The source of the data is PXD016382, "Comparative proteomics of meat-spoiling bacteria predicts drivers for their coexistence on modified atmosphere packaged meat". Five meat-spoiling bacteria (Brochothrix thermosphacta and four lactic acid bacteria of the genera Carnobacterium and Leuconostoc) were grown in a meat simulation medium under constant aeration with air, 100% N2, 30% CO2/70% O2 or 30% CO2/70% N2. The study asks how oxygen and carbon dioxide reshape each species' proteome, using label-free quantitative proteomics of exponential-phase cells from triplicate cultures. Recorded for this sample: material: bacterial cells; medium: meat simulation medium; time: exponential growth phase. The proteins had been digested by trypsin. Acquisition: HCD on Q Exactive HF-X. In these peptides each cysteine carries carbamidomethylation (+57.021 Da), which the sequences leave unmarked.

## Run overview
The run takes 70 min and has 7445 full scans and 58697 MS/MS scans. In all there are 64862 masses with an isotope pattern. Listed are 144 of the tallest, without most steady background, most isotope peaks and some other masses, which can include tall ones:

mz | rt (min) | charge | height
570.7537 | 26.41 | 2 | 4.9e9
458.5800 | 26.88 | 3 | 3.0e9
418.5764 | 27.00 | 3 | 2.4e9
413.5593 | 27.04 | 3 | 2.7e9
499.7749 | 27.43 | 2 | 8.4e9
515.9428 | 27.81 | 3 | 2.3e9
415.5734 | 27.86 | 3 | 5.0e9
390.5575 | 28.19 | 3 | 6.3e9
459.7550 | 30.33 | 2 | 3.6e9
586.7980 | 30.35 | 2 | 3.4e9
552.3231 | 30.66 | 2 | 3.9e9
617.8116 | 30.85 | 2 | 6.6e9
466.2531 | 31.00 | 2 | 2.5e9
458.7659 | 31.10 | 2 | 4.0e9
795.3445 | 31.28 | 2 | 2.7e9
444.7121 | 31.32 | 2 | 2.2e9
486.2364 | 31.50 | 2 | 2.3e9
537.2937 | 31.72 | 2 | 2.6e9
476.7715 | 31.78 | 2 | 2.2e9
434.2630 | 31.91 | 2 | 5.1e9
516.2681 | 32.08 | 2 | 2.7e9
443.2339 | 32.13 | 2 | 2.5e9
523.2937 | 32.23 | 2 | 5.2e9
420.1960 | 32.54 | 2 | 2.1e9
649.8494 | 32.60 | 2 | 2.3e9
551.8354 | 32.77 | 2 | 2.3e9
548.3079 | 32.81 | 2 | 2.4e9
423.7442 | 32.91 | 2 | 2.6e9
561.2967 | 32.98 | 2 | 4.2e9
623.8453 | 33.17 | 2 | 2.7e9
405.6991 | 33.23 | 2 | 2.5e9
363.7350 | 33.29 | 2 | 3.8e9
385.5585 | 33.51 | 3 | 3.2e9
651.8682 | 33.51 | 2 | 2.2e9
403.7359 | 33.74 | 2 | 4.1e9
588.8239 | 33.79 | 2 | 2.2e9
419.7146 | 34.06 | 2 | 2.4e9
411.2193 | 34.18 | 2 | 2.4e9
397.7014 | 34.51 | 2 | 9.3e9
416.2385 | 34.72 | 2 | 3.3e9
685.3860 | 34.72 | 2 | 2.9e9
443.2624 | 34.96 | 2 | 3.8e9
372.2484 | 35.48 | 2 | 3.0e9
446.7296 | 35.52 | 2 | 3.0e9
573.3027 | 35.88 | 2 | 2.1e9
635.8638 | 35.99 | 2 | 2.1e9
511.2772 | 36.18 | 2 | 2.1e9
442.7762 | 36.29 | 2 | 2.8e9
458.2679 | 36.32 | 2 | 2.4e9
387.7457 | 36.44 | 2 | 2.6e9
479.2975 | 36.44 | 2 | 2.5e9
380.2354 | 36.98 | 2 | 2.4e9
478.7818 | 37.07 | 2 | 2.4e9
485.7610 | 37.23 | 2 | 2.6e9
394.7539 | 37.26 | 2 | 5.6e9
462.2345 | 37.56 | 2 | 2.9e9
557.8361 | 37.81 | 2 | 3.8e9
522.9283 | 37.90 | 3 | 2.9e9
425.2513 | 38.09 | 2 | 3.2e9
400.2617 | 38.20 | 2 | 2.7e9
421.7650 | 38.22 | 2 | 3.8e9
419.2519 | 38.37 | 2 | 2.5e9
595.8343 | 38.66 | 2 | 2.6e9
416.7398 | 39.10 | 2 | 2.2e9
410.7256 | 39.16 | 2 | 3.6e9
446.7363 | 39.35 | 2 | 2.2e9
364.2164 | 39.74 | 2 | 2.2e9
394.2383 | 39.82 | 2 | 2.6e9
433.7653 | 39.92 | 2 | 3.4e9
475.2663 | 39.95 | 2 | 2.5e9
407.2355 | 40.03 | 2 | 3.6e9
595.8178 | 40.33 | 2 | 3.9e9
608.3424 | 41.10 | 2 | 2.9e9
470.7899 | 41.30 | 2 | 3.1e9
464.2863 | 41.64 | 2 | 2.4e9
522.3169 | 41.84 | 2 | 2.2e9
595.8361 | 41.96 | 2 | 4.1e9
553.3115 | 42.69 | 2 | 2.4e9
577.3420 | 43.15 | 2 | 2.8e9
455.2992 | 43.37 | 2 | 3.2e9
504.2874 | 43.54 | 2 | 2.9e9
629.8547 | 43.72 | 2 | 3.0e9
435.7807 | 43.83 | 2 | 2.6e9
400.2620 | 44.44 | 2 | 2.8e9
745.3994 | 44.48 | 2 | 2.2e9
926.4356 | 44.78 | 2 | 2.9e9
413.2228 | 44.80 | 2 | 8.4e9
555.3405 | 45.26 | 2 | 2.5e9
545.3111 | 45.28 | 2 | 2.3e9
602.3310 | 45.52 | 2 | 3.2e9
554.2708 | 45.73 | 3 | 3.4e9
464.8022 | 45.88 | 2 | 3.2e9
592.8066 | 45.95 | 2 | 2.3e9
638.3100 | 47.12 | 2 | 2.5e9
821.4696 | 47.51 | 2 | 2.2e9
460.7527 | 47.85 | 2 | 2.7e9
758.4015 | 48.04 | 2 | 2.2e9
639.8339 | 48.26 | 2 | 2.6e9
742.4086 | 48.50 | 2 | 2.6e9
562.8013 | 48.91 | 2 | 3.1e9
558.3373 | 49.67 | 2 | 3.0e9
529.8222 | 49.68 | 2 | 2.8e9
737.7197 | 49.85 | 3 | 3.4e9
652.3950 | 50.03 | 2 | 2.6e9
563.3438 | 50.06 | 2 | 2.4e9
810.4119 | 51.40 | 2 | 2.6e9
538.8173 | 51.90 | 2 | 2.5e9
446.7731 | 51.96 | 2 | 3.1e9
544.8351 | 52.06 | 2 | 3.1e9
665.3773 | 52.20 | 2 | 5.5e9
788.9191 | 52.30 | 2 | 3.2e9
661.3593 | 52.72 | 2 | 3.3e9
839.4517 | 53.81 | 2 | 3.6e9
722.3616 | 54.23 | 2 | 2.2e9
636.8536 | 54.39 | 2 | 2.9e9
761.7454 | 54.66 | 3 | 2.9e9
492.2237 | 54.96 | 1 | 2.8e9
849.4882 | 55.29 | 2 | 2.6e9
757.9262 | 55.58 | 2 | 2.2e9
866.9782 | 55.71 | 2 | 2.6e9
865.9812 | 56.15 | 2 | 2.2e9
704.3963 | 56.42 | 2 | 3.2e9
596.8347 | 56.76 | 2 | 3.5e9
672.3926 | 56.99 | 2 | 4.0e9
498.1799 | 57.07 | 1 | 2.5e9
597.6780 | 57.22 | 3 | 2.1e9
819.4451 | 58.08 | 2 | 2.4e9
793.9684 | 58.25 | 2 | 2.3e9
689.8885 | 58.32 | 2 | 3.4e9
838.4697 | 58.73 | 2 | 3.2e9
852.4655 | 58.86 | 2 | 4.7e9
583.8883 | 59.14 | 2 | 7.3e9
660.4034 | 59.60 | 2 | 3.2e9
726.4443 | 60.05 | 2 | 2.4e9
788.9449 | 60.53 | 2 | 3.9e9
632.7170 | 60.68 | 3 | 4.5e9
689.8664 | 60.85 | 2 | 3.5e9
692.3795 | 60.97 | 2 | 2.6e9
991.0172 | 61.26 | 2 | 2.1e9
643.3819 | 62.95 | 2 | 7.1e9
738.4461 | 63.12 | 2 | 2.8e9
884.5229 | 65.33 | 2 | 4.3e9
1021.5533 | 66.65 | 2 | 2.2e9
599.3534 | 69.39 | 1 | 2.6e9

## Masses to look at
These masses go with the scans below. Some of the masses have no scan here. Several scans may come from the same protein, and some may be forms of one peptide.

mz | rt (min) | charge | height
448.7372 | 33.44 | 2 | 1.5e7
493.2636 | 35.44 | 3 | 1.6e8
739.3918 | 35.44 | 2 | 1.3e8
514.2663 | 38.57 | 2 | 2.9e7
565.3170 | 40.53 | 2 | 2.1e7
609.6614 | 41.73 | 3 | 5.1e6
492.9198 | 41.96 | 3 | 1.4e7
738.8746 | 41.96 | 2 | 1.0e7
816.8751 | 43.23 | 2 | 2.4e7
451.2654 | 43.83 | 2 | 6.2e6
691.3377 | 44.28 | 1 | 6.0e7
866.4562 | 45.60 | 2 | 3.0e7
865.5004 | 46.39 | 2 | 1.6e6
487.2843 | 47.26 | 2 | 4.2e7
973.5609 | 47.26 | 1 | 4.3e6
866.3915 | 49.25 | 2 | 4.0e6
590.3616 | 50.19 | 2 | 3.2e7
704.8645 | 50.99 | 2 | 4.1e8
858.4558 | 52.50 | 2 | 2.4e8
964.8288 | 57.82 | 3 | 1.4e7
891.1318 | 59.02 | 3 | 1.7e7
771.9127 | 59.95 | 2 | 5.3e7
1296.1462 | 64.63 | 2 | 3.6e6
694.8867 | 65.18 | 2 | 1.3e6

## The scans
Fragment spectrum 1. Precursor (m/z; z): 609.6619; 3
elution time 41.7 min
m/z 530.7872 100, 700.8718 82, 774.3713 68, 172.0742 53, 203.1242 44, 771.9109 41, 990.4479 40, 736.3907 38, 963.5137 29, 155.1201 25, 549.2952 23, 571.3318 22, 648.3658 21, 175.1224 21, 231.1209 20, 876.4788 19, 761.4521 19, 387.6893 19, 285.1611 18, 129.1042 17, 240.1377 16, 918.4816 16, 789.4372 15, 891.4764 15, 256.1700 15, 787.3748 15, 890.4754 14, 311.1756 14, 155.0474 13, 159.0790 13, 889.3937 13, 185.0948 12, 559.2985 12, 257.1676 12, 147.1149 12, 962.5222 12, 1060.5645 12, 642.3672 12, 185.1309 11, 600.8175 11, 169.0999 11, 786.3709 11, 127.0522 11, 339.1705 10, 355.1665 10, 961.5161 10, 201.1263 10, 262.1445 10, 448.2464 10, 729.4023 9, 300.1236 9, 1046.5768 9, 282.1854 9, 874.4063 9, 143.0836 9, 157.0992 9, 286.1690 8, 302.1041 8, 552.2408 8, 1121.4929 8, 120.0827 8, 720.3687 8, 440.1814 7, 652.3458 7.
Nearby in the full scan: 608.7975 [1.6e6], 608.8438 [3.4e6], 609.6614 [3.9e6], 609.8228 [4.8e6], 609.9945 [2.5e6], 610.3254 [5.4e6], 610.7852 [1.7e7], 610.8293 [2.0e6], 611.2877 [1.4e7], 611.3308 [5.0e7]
ID: GNIAAPAGEKEFAPIADR [secure]
Source protein: Nitroreductase domain-containing protein (CNY62_02820, A0A1D2LTW5)
Ions assigned:
m/z 120.0827: immonium F
m/z 155.0474: b2-NH3
m/z 172.0742: b2
m/z 175.1224: y1
m/z 240.1377: int AAP
m/z 256.1700: int IAA
m/z 257.1676: a3
m/z 282.1854: int API
m/z 285.1611: b3
m/z 286.1690: y5²⁺
m/z 311.1756: int AAPA
m/z 339.1705: b4-NH3
m/z 355.1665: int PAGE
m/z 571.3318: y5
m/z 642.3672: y6
m/z 652.3458: b8
m/z 700.8718: y13²⁺
m/z 736.3907: y14²⁺
m/z 771.9109: y15²⁺
m/z 789.4372: y7
m/z 876.4788: y17-H2O²⁺
m/z 891.4764: b10-H2O
m/z 918.4816: y8
m/z 1046.5768: y9

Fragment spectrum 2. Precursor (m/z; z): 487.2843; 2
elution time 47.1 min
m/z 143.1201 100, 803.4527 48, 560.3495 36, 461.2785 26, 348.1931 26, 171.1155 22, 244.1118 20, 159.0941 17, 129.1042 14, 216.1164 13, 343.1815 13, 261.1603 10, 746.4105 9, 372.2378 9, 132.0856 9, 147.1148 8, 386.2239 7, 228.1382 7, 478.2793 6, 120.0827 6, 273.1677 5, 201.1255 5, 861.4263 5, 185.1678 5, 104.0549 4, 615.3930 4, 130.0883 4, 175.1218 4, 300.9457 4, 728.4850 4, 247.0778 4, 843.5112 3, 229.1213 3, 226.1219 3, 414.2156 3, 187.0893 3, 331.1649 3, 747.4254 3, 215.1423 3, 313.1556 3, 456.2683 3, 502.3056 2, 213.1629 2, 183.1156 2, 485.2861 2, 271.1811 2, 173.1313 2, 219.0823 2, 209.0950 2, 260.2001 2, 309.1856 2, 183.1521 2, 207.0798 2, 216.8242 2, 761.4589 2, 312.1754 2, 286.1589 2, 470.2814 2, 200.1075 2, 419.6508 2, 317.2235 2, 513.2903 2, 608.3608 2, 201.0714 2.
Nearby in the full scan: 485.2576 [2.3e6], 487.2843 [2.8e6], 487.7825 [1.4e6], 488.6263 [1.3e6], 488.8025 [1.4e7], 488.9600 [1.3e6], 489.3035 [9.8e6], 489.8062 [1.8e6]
ID: GIGWVISNK [secure]
Source protein: Class I SAM-dependent rRNA methyltransferase (rlmI, A0A1D2K448)
Ions assigned:
m/z 129.1042: y1-H2O
m/z 130.0883: y1-NH3
m/z 143.1201: a2
m/z 147.1148: y1
m/z 159.0941: immonium W
m/z 171.1155: b2
m/z 173.1313: int IS-CO
m/z 183.1156: int IS-H2O
m/z 185.1678: int VI-CO
m/z 201.1255: int IS
m/z 213.1629: int VI
m/z 216.1164: int GW-CO
m/z 228.1382: b3
m/z 244.1118: int GW
m/z 261.1603: y2
m/z 286.1589: int WV
m/z 331.1649: y3-NH3
m/z 343.1815: int GWV
m/z 348.1931: y3
m/z 386.2239: a4
m/z 414.2156: b4
m/z 456.2683: int IGWV
m/z 461.2785: y4
m/z 478.2793: parent-H2O²⁺
m/z 513.2903: b5
m/z 560.3495: y5
m/z 608.3608: b6-H2O
m/z 803.4527: y7

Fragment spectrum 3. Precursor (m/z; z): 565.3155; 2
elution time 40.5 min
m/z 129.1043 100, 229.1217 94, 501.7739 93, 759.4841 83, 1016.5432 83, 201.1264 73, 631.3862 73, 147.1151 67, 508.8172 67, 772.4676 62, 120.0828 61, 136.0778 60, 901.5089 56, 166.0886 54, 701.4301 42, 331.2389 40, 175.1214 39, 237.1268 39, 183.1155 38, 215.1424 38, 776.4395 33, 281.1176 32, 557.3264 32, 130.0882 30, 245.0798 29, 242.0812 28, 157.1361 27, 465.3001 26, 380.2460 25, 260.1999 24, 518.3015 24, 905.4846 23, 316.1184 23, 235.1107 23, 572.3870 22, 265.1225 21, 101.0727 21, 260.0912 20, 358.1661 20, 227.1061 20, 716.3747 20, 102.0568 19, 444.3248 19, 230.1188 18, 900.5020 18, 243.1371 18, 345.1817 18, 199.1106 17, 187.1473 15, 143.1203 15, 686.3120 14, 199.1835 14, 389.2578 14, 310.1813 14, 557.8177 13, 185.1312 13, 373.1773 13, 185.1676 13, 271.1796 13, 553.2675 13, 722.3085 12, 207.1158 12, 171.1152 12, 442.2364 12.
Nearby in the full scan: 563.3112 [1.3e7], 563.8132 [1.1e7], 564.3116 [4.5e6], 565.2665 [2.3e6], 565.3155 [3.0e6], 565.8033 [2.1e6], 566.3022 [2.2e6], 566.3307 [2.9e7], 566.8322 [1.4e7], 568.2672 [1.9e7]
ID: EVEALEAAGIK [probable]
Source protein: 5-methyltetrahydropteroyltriglutamate--homocysteine methyltransferase (metE, A0AAW9K8C3, Carnobacterium maltaromaticum)
Ions assigned:
m/z 102.0568: a1
m/z 129.1043: y1-H2O
m/z 130.0882: y1-NH3
m/z 147.1151: y1
m/z 201.1264: a2
m/z 229.1217: b2
m/z 260.1999: y2
m/z 358.1661: b3
m/z 701.4301: y7
m/z 772.4676: y8
m/z 901.5089: y9

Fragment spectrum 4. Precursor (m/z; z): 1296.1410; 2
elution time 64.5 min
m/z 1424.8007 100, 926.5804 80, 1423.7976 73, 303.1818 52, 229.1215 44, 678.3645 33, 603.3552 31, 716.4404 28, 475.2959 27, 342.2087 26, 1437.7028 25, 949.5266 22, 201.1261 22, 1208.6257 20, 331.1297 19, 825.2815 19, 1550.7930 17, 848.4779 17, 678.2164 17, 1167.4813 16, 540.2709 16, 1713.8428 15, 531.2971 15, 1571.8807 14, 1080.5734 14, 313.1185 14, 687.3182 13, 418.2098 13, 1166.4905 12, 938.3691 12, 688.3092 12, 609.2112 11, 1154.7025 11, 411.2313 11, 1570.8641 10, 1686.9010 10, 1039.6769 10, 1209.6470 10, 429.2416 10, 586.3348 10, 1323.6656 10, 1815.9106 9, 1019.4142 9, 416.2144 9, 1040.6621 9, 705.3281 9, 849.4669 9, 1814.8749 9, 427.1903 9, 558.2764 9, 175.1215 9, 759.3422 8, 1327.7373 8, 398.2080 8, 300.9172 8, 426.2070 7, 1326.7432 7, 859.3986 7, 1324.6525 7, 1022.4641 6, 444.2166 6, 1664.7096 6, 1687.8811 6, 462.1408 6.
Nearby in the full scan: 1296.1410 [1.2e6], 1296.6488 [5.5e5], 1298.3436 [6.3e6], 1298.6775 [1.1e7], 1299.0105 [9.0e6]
ID: ESNINFATYLNDGAMTGIFLDQR as its M+1 isotope [secure]
Source protein: Class I SAM-dependent rRNA methyltransferase (rlmI, A0A1D2K448)
Ions assigned:
m/z 175.1215: y1
m/z 303.1818: y2
m/z 313.1185: b3-H2O
m/z 331.1297: b3
m/z 418.2098: y3
m/z 426.2070: b4-H2O
m/z 427.1903: b4-NH3
m/z 444.2166: b4
m/z 531.2971: y4
m/z 678.3645: y5
m/z 687.3182: b6-H2O
m/z 688.3092: b6-NH3
m/z 705.3281: b6
m/z 759.3422: b7-NH3
m/z 848.4779: y7
m/z 859.3986: b8-H2O
m/z 949.5266: y8
m/z 1022.4641: b9-H2O
m/z 1080.5734: y9
m/z 1208.6257: y11
m/z 1323.6656: y12
m/z 1437.7028: y13
m/z 1550.7930: y14
m/z 1713.8428: y15
m/z 1814.8749: y16

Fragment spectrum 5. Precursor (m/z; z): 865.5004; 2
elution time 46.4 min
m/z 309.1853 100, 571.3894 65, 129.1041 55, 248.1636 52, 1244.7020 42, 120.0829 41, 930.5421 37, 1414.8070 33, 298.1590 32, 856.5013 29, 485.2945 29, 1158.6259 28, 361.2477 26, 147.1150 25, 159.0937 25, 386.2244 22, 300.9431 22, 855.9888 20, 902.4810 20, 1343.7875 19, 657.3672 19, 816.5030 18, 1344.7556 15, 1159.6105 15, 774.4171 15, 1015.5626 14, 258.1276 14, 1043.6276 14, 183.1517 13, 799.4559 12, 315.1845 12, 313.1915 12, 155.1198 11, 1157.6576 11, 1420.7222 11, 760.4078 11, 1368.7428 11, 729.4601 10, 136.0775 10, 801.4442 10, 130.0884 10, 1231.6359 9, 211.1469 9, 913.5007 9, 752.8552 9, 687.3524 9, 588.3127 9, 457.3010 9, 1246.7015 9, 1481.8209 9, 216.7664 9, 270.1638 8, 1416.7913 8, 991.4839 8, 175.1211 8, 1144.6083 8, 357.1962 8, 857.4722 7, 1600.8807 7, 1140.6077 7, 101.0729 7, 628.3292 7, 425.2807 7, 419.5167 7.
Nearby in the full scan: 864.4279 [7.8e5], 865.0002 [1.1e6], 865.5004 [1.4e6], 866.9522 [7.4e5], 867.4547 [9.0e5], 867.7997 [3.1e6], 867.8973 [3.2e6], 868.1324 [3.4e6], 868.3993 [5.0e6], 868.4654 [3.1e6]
ID: KWAVSNINSGTPLLTK as its M+1 isotope [secure]
Source protein: Class I SAM-dependent rRNA methyltransferase (rlmI, A0A1D2K448)
Ions assigned:
m/z 129.1041: y1-H2O
m/z 130.0884: y1-NH3
m/z 147.1150: y1
m/z 159.0937: immonium W
m/z 183.1517: int PL-CO
m/z 211.1469: int PL
m/z 248.1636: y2
m/z 258.1276: int WA
m/z 298.1590: b2-NH3
m/z 315.1845: b2
m/z 357.1962: int WAV
m/z 361.2477: y3
m/z 386.2244: b3
m/z 425.2807: int TPLL
m/z 457.3010: y4-NH3
m/z 485.2945: b4
m/z 571.3894: y5
m/z 628.3292: b12²⁺
m/z 729.4601: y7
m/z 799.4559: b7
m/z 816.5030: y8
m/z 855.9888: parent-H2O²⁺
m/z 913.5007: b8
m/z 930.5421: y9
m/z 1043.6276: y10
m/z 1140.6077: b11-H2O
m/z 1157.6576: y11
m/z 1244.7020: y12
m/z 1343.7875: y13
m/z 1368.7428: b13
m/z 1414.8070: y14
m/z 1481.8209: b14
m/z 1600.8807: y15

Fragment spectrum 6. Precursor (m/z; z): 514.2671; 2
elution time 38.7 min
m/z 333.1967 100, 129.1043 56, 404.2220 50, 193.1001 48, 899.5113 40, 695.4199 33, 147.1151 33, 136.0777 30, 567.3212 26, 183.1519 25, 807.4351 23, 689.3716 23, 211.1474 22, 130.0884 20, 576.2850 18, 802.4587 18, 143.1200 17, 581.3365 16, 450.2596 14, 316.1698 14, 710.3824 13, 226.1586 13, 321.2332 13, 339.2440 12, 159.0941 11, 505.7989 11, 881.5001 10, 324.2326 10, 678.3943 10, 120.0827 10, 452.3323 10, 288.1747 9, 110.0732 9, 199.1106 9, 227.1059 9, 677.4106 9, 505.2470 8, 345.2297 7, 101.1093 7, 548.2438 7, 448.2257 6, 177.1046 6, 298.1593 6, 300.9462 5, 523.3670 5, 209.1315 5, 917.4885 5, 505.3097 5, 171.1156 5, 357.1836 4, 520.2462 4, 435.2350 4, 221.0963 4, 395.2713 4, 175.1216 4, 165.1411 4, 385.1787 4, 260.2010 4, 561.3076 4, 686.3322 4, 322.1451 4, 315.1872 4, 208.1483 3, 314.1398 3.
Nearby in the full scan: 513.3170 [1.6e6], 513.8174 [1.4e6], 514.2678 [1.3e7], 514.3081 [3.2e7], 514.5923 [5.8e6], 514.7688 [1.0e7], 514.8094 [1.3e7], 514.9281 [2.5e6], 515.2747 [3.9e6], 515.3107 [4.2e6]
ID: GYPESAYLK [secure]
Source protein: Class I SAM-dependent rRNA methyltransferase (rlmI, A0A1D2K448)
Ions assigned:
m/z 101.1093: immonium K
m/z 129.1043: y1-H2O
m/z 130.0884: y1-NH3
m/z 136.0777: immonium Y
m/z 147.1151: y1
m/z 193.1001: a2
m/z 221.0963: b2
m/z 260.2010: y2
m/z 314.1398: int PES
m/z 322.1451: int SAY
m/z 385.1787: int PESA
m/z 404.2220: y7²⁺
m/z 548.2438: int PESAY
m/z 581.3365: y5
m/z 710.3824: y6
m/z 807.4351: y7

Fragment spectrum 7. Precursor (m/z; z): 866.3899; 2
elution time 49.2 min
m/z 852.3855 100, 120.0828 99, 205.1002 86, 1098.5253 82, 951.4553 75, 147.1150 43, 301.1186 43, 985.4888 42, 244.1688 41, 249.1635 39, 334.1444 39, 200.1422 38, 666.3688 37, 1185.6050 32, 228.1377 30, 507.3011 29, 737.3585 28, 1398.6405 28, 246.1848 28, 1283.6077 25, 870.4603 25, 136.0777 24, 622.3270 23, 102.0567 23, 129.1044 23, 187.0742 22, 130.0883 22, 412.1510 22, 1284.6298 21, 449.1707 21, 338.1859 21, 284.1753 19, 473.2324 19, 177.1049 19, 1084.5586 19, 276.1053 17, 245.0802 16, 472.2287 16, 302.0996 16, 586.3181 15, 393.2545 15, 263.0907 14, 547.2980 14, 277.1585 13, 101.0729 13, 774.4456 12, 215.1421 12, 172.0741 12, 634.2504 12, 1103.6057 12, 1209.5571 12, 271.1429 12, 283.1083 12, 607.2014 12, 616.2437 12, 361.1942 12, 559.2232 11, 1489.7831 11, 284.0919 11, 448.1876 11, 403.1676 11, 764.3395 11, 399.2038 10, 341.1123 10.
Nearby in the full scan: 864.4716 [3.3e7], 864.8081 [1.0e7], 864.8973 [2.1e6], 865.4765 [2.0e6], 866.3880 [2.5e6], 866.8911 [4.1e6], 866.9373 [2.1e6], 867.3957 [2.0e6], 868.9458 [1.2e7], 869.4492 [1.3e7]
ID: FGEN(deam)GQFVDDDNFVK [secure]
Source protein: Class I SAM-dependent rRNA methyltransferase (rlmI, A0A1D2K448)
Ions assigned:
m/z 101.0729: immonium Q
m/z 102.0567: immonium E
m/z 120.0828: immonium F
m/z 129.1044: y1-H2O
m/z 130.0883: y1-NH3
m/z 147.1150: y1
m/z 177.1049: a2
m/z 187.0742: int GE
m/z 205.1002: b2
m/z 245.0802: int EN(deam)
m/z 246.1848: y2
m/z 301.1186: int N(deam)GQ
m/z 334.1444: b3
m/z 361.1942: int NFV
m/z 393.2545: y3
m/z 448.1876: int N(deam)GQF
m/z 449.1707: b4
m/z 507.3011: y4
m/z 616.2437: b6-H2O
m/z 622.3270: y5
m/z 634.2504: b6
m/z 737.3585: y6
m/z 764.3395: y13²⁺
m/z 852.3855: y7
m/z 951.4553: y8
m/z 1098.5253: y9
m/z 1209.5571: y10-NH3
m/z 1283.6077: y11
m/z 1398.6405: y12

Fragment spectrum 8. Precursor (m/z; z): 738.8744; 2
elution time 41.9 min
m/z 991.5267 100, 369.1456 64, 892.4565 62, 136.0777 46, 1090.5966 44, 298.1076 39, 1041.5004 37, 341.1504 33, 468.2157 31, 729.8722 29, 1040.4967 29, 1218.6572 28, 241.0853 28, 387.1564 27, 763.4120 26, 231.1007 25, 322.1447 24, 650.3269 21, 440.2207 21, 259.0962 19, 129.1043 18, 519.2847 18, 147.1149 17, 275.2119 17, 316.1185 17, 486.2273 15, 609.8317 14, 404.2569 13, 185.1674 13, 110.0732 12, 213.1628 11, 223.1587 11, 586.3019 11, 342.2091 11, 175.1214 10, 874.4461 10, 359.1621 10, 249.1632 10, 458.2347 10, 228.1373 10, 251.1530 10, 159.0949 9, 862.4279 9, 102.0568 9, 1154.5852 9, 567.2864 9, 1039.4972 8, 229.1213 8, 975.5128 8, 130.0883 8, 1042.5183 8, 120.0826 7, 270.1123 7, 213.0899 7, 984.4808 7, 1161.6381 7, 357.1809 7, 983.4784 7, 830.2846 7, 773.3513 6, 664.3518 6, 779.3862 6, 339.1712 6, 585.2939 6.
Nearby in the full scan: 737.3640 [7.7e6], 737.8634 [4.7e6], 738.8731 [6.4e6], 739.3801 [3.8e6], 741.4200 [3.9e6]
ID: EEGAVVELMDEKK [secure]
Source protein: Class I SAM-dependent rRNA methyltransferase (rlmI, A0A1D2K448)
Ions assigned:
m/z 102.0568: a1
m/z 129.1043: y1-H2O
m/z 130.0883: y1-NH3
m/z 147.1149: y1
m/z 228.1373: int GAV
m/z 229.1213: int VE
m/z 231.1007: a2
m/z 241.0853: b2-H2O
m/z 259.0962: b2
m/z 275.2119: y2
m/z 298.1076: b3-H2O
m/z 316.1185: b3
m/z 342.2091: int VEL
m/z 357.1809: int EGAV
m/z 359.1621: a4
m/z 369.1456: b4-H2O
m/z 387.1564: b4
m/z 404.2569: y3
m/z 458.2347: a5
m/z 468.2157: b5-H2O
m/z 486.2273: b5
m/z 519.2847: y4
m/z 567.2864: b6-H2O
m/z 585.2939: b6
m/z 609.8317: y11²⁺
m/z 650.3269: y5
m/z 729.8722: parent-H2O²⁺
m/z 763.4120: y6
m/z 874.4461: y7-H2O
m/z 892.4565: y7
m/z 991.5267: y8
m/z 1090.5966: y9
m/z 1161.6381: y10
m/z 1218.6572: y11

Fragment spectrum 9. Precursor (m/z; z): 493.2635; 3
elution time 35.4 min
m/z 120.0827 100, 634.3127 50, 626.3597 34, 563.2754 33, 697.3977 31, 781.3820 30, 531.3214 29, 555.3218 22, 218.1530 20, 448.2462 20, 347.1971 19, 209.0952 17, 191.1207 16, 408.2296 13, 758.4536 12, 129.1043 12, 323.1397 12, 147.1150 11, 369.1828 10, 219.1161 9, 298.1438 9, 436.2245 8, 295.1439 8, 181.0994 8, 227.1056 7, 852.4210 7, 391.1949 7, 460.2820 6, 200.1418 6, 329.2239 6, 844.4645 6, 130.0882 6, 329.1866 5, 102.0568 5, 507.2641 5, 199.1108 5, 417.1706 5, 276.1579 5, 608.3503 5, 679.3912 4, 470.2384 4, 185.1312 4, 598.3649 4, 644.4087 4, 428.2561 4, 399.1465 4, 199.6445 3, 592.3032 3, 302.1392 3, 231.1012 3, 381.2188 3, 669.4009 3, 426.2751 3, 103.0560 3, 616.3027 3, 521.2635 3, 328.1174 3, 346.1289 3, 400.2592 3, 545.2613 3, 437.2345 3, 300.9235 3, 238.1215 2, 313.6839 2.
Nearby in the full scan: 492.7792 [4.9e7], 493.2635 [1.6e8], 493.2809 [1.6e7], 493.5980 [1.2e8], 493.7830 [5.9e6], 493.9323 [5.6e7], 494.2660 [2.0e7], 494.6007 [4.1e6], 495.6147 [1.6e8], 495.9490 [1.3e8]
ID: KVTPEAAFADTEAK [secure]
Source protein: Nitroreductase domain-containing protein (CNY62_02820, A0A1D2LTW5)
Ions assigned:
m/z 102.0568: immonium E
m/z 120.0827: immonium F
m/z 129.1043: y1-H2O
m/z 130.0882: y1-NH3
m/z 147.1150: y1
m/z 181.0994: int TP-H2O
m/z 191.1207: int AF-CO
m/z 199.1108: int TP
m/z 200.1418: y2-H2O
m/z 209.0952: int PE-H2O
m/z 218.1530: y2
m/z 219.1161: int AF
m/z 227.1056: int PE
m/z 231.1012: int TE
m/z 298.1438: int PEA
m/z 302.1392: int TEA
m/z 313.6839: b6²⁺
m/z 328.1174: int DTE-H2O
m/z 329.1866: y3-H2O
m/z 329.2239: b3
m/z 346.1289: int DTE
m/z 347.1971: y3
m/z 369.1828: int PEAA
m/z 391.1949: y7²⁺
m/z 417.1706: int ADTE
m/z 426.2751: b4
m/z 448.2462: y4
m/z 545.2613: y5-H2O
m/z 555.3218: b5
m/z 563.2754: y5
m/z 598.3649: a6
m/z 608.3503: b6-H2O
m/z 616.3027: y6-H2O
m/z 626.3597: b6
m/z 634.3127: y6
m/z 669.4009: a7
m/z 679.3912: b7-H2O
m/z 697.3977: b7
m/z 781.3820: y7
m/z 844.4645: b8
m/z 852.4210: y8

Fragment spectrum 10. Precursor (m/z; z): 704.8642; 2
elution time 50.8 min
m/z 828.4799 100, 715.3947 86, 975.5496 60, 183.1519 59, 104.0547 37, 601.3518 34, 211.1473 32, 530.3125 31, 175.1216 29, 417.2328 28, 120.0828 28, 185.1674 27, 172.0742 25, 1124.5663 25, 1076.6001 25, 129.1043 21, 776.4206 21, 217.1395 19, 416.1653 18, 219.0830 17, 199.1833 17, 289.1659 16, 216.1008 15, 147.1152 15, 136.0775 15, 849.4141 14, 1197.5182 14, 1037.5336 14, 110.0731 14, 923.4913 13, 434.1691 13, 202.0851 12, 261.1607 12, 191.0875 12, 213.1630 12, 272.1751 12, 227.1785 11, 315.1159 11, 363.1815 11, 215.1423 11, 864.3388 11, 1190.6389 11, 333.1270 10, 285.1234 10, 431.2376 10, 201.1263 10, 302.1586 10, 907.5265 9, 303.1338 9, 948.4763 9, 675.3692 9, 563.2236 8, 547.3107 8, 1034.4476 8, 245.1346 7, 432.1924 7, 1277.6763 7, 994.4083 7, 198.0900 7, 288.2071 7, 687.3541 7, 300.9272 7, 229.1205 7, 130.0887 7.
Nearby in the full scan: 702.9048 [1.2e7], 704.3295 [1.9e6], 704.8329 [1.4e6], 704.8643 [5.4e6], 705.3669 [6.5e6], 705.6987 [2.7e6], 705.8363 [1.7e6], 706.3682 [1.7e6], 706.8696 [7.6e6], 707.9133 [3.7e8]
ID: MSNTFLNAIQNR [secure]
Source protein: Nitroreductase domain-containing protein (CNY62_02820, A0A1D2LTW5)
Ions assigned:
m/z 104.0547: immonium M
m/z 120.0828: immonium F
m/z 175.1216: y1
m/z 191.0875: a2
m/z 198.0900: int NT-H2O
m/z 202.0851: int SN
m/z 216.1008: int NT
m/z 219.0830: b2
m/z 285.1234: int SNT-H2O
m/z 289.1659: y2
m/z 303.1338: int SNT
m/z 315.1159: b3-H2O
m/z 333.1270: b3
m/z 416.1653: b4-H2O
m/z 530.3125: y4
m/z 601.3518: y5
m/z 715.3947: y6
m/z 828.4799: y7
m/z 975.5496: y8
m/z 1076.6001: y9
m/z 1190.6389: y10
m/z 1277.6763: y11
Probably mixed in: GNISNFTQLAGMR (2+, m/z 704.86): b2 172.0742, y5 547.3107, y6 675.3692, y7 776.4206, y8 923.4913, y9 1037.5336, y10 1124.5663

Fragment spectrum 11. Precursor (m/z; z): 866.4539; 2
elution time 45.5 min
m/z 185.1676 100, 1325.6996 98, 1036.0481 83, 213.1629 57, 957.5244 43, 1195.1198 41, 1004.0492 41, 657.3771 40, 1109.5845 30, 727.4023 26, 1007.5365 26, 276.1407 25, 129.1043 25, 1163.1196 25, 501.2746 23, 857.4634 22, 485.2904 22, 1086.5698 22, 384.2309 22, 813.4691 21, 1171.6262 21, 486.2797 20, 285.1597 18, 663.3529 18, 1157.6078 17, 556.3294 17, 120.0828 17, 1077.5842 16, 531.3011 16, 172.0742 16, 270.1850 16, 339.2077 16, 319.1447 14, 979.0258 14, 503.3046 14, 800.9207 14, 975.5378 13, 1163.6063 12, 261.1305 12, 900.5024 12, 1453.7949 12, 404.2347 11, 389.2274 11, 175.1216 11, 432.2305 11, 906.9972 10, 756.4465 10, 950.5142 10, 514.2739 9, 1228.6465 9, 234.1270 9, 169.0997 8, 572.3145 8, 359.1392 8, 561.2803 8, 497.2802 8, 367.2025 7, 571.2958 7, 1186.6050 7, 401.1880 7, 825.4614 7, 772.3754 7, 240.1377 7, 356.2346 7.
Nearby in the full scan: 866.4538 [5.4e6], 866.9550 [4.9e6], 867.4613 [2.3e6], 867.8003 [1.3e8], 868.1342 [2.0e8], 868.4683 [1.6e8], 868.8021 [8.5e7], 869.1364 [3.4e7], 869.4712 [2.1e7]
ID: LTAQM(ox)PFGNIAAPAGEK [uncertain]
Source protein: Nitroreductase domain-containing protein (CNY62_02820, A0A1D2LTW5), if the peptide is right
Ions assigned:
m/z 120.0828: immonium F
m/z 501.2746: y5
m/z 561.2803: b5
m/z 572.3145: y6
m/z 1171.6262: y12

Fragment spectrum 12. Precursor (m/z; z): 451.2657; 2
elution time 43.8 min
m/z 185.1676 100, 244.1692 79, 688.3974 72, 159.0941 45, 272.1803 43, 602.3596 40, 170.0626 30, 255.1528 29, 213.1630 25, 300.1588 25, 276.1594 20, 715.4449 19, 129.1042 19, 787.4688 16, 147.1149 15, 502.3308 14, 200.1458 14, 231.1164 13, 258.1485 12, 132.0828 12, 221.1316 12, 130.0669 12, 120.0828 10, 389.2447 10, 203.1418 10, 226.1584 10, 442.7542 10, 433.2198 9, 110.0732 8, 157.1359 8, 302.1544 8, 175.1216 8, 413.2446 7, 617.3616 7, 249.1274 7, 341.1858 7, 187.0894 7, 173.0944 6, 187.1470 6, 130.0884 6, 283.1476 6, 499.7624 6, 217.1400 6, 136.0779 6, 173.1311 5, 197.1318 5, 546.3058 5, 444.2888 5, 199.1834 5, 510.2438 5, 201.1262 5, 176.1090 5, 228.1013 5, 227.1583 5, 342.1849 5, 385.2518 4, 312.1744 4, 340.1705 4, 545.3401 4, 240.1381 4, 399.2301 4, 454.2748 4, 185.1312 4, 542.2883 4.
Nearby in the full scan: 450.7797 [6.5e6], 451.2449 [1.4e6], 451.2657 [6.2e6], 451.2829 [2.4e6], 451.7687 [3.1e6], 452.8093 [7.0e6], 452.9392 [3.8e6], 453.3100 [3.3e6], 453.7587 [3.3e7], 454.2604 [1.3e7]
ID: WLGTSIPK [secure]
Source protein: Cytochrome O ubiquinol oxidase (BTBSAS_260008, A0A1D2KYQ8)
Ions assigned:
m/z 129.1042: y1-H2O
m/z 130.0884: y1-NH3
m/z 147.1149: y1
m/z 159.0941: immonium W
m/z 226.1584: y2-H2O
m/z 244.1692: y2
m/z 272.1803: a2
m/z 442.7542: parent-NH3²⁺
m/z 444.2888: y4
m/z 545.3401: y5
m/z 602.3596: y6
m/z 715.4449: y7
Probably mixed in: LVADLIEK (2+, m/z 450.78): b2 213.1630, y2 276.1594, y3 389.2447, b4 399.2301, y4 502.3308, y5 617.3616, y6 688.3974, y7 787.4688

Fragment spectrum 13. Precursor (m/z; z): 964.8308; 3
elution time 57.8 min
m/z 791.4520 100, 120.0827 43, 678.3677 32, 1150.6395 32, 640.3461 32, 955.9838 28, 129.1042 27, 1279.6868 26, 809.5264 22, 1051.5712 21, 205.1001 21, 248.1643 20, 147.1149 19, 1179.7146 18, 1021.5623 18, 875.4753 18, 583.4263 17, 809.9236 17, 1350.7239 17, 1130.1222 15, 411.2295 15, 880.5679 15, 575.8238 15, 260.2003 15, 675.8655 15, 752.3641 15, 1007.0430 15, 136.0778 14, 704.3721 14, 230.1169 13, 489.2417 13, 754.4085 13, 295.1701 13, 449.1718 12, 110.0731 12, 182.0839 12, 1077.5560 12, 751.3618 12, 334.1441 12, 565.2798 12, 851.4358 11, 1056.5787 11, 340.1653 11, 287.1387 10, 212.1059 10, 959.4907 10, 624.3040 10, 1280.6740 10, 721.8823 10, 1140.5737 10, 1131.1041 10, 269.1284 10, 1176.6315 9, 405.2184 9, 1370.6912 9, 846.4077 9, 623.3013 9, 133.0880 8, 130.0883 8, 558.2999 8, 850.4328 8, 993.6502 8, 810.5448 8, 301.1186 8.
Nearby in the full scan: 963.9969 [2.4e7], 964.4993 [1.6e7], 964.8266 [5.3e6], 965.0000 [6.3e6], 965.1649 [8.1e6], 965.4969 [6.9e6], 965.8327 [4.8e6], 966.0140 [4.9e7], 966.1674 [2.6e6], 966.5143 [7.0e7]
Relative to scan 7, this peptide measures about 1160.71 Da heavier. Recurring here: scan 7's b2, b3, b4 and y1.
ID: FGEN(deam)GQFVDDDNFVKGEIAPEPLIIK [probable]
Source protein: Class I SAM-dependent rRNA methyltransferase (rlmI, A0A1D2K448)
Ions assigned:
m/z 120.0827: immonium F
m/z 129.1042: y1-H2O
m/z 130.0883: y1-NH3
m/z 147.1149: y1
m/z 205.1001: b2
m/z 260.2003: y2
m/z 301.1186: int N(deam)GQ
m/z 334.1441: b3
m/z 411.2295: int EIAP
m/z 449.1718: b4
m/z 583.4263: y5
m/z 809.5264: y7
m/z 880.5679: y8
m/z 993.6502: y9
m/z 1007.0430: y18²⁺
m/z 1056.5787: y19²⁺
m/z 1130.1222: y20²⁺
m/z 1179.7146: y11

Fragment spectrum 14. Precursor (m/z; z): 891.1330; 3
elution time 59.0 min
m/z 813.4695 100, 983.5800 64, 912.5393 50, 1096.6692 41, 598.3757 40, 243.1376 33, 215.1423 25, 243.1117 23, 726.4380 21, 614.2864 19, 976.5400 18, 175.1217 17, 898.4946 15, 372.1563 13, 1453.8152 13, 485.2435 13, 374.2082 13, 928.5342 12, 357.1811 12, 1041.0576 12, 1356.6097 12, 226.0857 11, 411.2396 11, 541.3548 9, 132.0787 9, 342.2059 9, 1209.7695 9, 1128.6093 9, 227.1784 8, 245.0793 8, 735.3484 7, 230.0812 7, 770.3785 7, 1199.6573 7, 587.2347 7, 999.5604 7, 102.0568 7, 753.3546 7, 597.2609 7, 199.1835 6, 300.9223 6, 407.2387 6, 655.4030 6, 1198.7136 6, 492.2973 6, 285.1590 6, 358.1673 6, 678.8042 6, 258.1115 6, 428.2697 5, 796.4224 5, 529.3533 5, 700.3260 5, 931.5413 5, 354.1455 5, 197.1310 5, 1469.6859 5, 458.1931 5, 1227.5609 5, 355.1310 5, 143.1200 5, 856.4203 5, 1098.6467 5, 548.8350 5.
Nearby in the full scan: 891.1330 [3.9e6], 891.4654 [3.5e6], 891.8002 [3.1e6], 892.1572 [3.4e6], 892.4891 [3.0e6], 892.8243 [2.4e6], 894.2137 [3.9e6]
ID: IENQEGVDNIDEILKISDGLMVAR [probable]
Source protein: Pyruvate kinase (pyk, A0AAW9JYQ7, Carnobacterium maltaromaticum)
Ions assigned:
m/z 102.0568: immonium E
m/z 175.1217: y1
m/z 215.1423: a2
m/z 243.1376: b2
m/z 357.1811: b3
m/z 485.2435: b4
m/z 597.2609: b5-NH3
m/z 614.2864: b5
m/z 753.3546: b7-NH3
m/z 770.3785: b7
m/z 1227.5609: b11
m/z 1356.6097: b12
m/z 1469.6859: b13

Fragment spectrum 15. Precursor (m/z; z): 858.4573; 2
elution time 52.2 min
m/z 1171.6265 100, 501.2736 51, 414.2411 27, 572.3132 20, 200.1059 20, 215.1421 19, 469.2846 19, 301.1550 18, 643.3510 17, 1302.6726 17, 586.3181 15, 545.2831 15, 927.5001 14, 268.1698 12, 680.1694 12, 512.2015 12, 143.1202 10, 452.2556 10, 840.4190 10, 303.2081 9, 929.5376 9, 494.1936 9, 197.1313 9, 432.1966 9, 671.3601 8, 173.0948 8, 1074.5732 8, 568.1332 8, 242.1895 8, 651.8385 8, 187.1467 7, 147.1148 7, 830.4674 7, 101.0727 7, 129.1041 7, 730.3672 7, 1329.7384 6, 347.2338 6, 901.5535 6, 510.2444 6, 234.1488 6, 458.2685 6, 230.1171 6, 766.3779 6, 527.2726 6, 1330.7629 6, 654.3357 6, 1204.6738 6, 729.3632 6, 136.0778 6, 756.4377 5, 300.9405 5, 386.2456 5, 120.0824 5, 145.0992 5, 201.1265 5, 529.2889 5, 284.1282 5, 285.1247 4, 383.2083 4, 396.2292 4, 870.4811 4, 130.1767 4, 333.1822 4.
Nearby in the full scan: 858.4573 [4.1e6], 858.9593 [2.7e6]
ID: LTAQMPFGNIAAPAGEK [secure]
Source protein: Nitroreductase domain-containing protein (CNY62_02820, A0A1D2LTW5)
Ions assigned:
m/z 101.0727: immonium Q
m/z 120.0824: immonium F
m/z 129.1041: y1-H2O
m/z 145.0992: int TA-CO
m/z 147.1148: y1
m/z 173.0948: int TA
m/z 187.1467: a2
m/z 197.1313: b2-H2O
m/z 200.1059: int AQ
m/z 215.1421: b2
m/z 268.1698: b3-H2O
m/z 301.1550: int TAQ
m/z 333.1822: y3
m/z 386.2456: a4
m/z 396.2292: b4-H2O
m/z 414.2411: b4
m/z 432.1966: int TAQM
m/z 501.2736: y5
m/z 527.2726: b5-H2O
m/z 529.2889: int PFGNI
m/z 545.2831: b5
m/z 572.3132: y6
m/z 586.3181: y12²⁺
m/z 643.3510: y7
m/z 651.8385: y13²⁺
m/z 756.4377: y8
m/z 870.4811: y9
m/z 927.5001: y10
m/z 1074.5732: y11
m/z 1171.6265: y12
m/z 1302.6726: y13

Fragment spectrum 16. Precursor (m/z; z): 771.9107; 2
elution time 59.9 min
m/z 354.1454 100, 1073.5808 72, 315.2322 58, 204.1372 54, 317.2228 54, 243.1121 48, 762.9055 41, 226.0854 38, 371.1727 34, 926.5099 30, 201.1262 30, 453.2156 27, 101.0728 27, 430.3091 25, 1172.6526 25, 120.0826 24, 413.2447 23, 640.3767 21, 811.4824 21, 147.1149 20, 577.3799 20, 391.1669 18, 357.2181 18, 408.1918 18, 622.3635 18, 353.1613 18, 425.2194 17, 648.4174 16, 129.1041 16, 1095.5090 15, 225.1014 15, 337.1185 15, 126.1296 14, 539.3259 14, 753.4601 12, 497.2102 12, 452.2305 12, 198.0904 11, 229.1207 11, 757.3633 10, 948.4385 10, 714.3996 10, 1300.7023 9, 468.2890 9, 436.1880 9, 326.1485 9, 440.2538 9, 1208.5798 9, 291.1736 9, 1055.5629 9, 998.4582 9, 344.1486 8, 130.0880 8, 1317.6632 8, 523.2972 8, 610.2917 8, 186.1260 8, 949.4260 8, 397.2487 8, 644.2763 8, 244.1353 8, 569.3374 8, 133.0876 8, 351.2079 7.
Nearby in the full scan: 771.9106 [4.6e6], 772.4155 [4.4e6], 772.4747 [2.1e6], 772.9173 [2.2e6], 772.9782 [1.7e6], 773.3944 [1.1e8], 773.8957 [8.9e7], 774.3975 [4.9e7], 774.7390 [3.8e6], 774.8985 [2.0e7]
ID: QNQVFDYAFILGK [secure]
Source protein: Class I SAM-dependent rRNA methyltransferase (rlmI, A0A1D2K448)
Ions assigned:
m/z 101.0728: a1
m/z 120.0826: immonium F
m/z 129.1041: y1-H2O
m/z 130.0880: y1-NH3
m/z 147.1149: y1
m/z 186.1260: y2-H2O
m/z 204.1372: y2
m/z 225.1014: b2-H2O
m/z 226.0854: b2-NH3
m/z 243.1121: b2
m/z 317.2228: y3
m/z 353.1613: b3-H2O
m/z 354.1454: b3-NH3
m/z 371.1727: b3
m/z 430.3091: y4
m/z 452.2305: b4-H2O
m/z 453.2156: b4-NH3
m/z 497.2102: int FDYA
m/z 577.3799: y5
m/z 648.4174: y6
m/z 762.9055: parent-H2O²⁺
m/z 811.4824: y7
m/z 926.5099: y8
m/z 948.4385: b8-H2O
m/z 949.4260: b8-NH3
m/z 1055.5629: y9-H2O
m/z 1073.5808: y9
m/z 1095.5090: b9-H2O
m/z 1172.6526: y10
m/z 1208.5798: b10-H2O
m/z 1300.7023: y11

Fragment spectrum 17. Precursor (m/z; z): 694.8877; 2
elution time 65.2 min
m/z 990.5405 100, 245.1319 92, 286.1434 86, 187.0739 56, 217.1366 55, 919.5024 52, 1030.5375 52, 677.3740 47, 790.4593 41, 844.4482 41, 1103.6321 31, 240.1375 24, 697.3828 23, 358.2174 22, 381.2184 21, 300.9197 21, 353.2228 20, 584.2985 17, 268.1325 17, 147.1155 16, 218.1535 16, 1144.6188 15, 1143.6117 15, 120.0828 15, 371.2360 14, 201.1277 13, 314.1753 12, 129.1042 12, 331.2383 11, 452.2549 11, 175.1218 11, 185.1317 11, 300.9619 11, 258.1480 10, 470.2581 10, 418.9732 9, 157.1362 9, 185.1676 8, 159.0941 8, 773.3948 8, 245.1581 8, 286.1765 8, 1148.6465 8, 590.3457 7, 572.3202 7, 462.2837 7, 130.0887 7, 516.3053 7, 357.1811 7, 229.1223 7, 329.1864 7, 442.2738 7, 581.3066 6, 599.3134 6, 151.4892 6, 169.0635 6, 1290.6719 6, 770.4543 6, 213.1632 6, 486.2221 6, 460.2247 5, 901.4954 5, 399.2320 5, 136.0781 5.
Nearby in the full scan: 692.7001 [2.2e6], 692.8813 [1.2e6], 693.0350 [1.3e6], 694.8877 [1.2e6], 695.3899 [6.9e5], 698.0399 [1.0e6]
ID: EGVIAELSQMLAK [secure]
Source protein: PTS system, fructose-specific enzyme IIA component (BTBSAS_50061, A0A2X0QMM6)
Ions assigned:
m/z 129.1042: y1-H2O
m/z 130.0887: y1-NH3
m/z 147.1155: y1
m/z 157.1362: int IA-CO
m/z 169.0635: b2-H2O
m/z 185.1317: int IA
m/z 185.1676: int VI-CO
m/z 187.0739: b2
m/z 201.1277: y2-NH3
m/z 213.1632: int VI
m/z 218.1535: y2
m/z 258.1480: a3
m/z 268.1325: b3-H2O
m/z 286.1434: b3
m/z 314.1753: int IAE
m/z 329.1864: int LSQ
m/z 331.2383: y3
m/z 371.2360: a4
m/z 381.2184: b4-H2O
m/z 399.2320: b4
m/z 452.2549: b5-H2O
m/z 462.2837: y4
m/z 581.3066: b6-H2O
m/z 590.3457: y5
m/z 599.3134: b6
m/z 677.3740: y6
m/z 790.4593: y7
m/z 901.4954: y8-H2O
m/z 919.5024: y8
m/z 990.5405: y9
m/z 1103.6321: y10

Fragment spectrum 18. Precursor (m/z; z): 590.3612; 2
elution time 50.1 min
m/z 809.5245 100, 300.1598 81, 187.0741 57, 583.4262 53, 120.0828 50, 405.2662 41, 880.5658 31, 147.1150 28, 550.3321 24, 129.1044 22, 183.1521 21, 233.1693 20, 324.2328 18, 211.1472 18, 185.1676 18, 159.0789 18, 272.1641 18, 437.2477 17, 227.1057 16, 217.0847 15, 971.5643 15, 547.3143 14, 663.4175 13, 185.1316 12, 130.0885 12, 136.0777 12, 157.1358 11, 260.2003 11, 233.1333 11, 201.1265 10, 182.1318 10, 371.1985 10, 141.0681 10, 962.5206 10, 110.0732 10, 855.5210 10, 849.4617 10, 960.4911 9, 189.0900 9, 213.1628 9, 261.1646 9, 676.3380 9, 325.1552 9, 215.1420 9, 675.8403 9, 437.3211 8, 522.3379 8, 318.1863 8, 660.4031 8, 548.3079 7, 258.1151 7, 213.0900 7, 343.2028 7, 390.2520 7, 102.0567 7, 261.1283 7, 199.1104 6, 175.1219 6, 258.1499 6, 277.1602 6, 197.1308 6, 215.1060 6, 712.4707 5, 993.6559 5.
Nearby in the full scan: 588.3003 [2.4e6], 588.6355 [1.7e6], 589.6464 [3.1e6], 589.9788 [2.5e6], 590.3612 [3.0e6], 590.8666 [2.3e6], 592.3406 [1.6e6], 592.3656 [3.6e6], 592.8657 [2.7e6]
Against scan 13, the neutral mass is about 1712.76 Da lighter. The peaks in common include scan 13's y1, y2, y5, y7, y8 and y9.
ID: GEIAPEPLIIK [secure]
Source protein: Class I SAM-dependent rRNA methyltransferase (rlmI, A0A1D2K448)
Ions assigned:
m/z 102.0567: immonium E
m/z 129.1044: y1-H2O
m/z 130.0885: y1-NH3
m/z 147.1150: y1
m/z 157.1358: int IA-CO
m/z 159.0789: a2
m/z 183.1521: int PL-CO
m/z 185.1316: int IA
m/z 187.0741: b2
m/z 199.1104: int PE-CO
m/z 211.1472: int PL
m/z 227.1057: int PE
m/z 260.2003: y2
m/z 272.1641: a3
m/z 300.1598: b3
m/z 324.2328: int PLI
m/z 343.2028: a4
m/z 371.1985: b4
m/z 405.2662: y7²⁺
m/z 437.2477: int PEPL
m/z 437.3211: int PLII
m/z 550.3321: int PEPLI
m/z 583.4262: y5
m/z 663.4175: int PEPLII
m/z 676.3380: b7-H2O
m/z 712.4707: y6
m/z 809.5245: y7
m/z 880.5658: y8
m/z 993.6559: y9

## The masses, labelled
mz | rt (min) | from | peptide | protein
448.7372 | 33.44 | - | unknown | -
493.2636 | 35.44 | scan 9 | KVTPEAAFADTEAK | Nitroreductase domain-containing protein (A0A1D2LTW5)
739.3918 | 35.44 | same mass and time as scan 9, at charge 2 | KVTPEAAFADTEAK | Nitroreductase domain-containing protein (A0A1D2LTW5)
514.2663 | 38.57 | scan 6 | GYPESAYLK | rlmI
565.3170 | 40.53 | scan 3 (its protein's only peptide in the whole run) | EVEALEAAGIK | metE (rests on one peptide)
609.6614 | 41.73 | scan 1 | GNIAAPAGEKEFAPIADR | Nitroreductase domain-containing protein (A0A1D2LTW5)
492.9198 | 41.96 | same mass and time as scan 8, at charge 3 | EEGAVVELMDEKK | rlmI
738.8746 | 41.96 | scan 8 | EEGAVVELMDEKK | rlmI
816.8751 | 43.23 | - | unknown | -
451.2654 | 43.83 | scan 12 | WLGTSIPK | Cytochrome O ubiquinol oxidase (A0A1D2KYQ8)
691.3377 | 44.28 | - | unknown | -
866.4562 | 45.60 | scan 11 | LTAQM(ox)PFGNIAAPAGEK (uncertain) | Nitroreductase domain-containing protein (A0A1D2LTW5), if the peptide is right
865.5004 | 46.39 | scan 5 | KWAVSNINSGTPLLTK as its M+1 isotope | rlmI
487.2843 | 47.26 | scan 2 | GIGWVISNK | rlmI
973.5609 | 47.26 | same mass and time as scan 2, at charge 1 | GIGWVISNK | rlmI
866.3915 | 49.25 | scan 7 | FGEN(deam)GQFVDDDNFVK | rlmI
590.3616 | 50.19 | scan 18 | GEIAPEPLIIK | rlmI
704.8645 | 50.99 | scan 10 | MSNTFLNAIQNR | Nitroreductase domain-containing protein (A0A1D2LTW5)
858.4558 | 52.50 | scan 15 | LTAQMPFGNIAAPAGEK | Nitroreductase domain-containing protein (A0A1D2LTW5)
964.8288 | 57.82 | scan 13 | FGEN(deam)GQFVDDDNFVKGEIAPEPLIIK | rlmI
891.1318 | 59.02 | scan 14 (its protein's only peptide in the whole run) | IENQEGVDNIDEILKISDGLMVAR | pyk (rests on one peptide)
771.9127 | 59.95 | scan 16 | QNQVFDYAFILGK | rlmI
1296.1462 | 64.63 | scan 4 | ESNINFATYLNDGAMTGIFLDQR as its M+1 isotope | rlmI
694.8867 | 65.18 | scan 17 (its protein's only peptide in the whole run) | EGVIAELSQMLAK | PTS system, fructose-specific enzyme IIA component (A0A2X0QMM6) (rests on one peptide)

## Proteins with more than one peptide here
- Scans 1, 9, 10 and 15: 4 peptides of Nitroreductase domain-containing protein (CNY62_02820, A0A1D2LTW5). These scans cover residues 1-12, 72-85 and 170-194 of its 200 residues. Scan 11 may belong here too.
- Scans 2, 4, 5, 6, 7, 8, 13, 16 and 18: 9 peptides of Class I SAM-dependent rRNA methyltransferase (rlmI, A0A1D2K448). These scans cover residues 6-21, 31-43, 57-78, 155-203 and 376-384 of its 392 residues.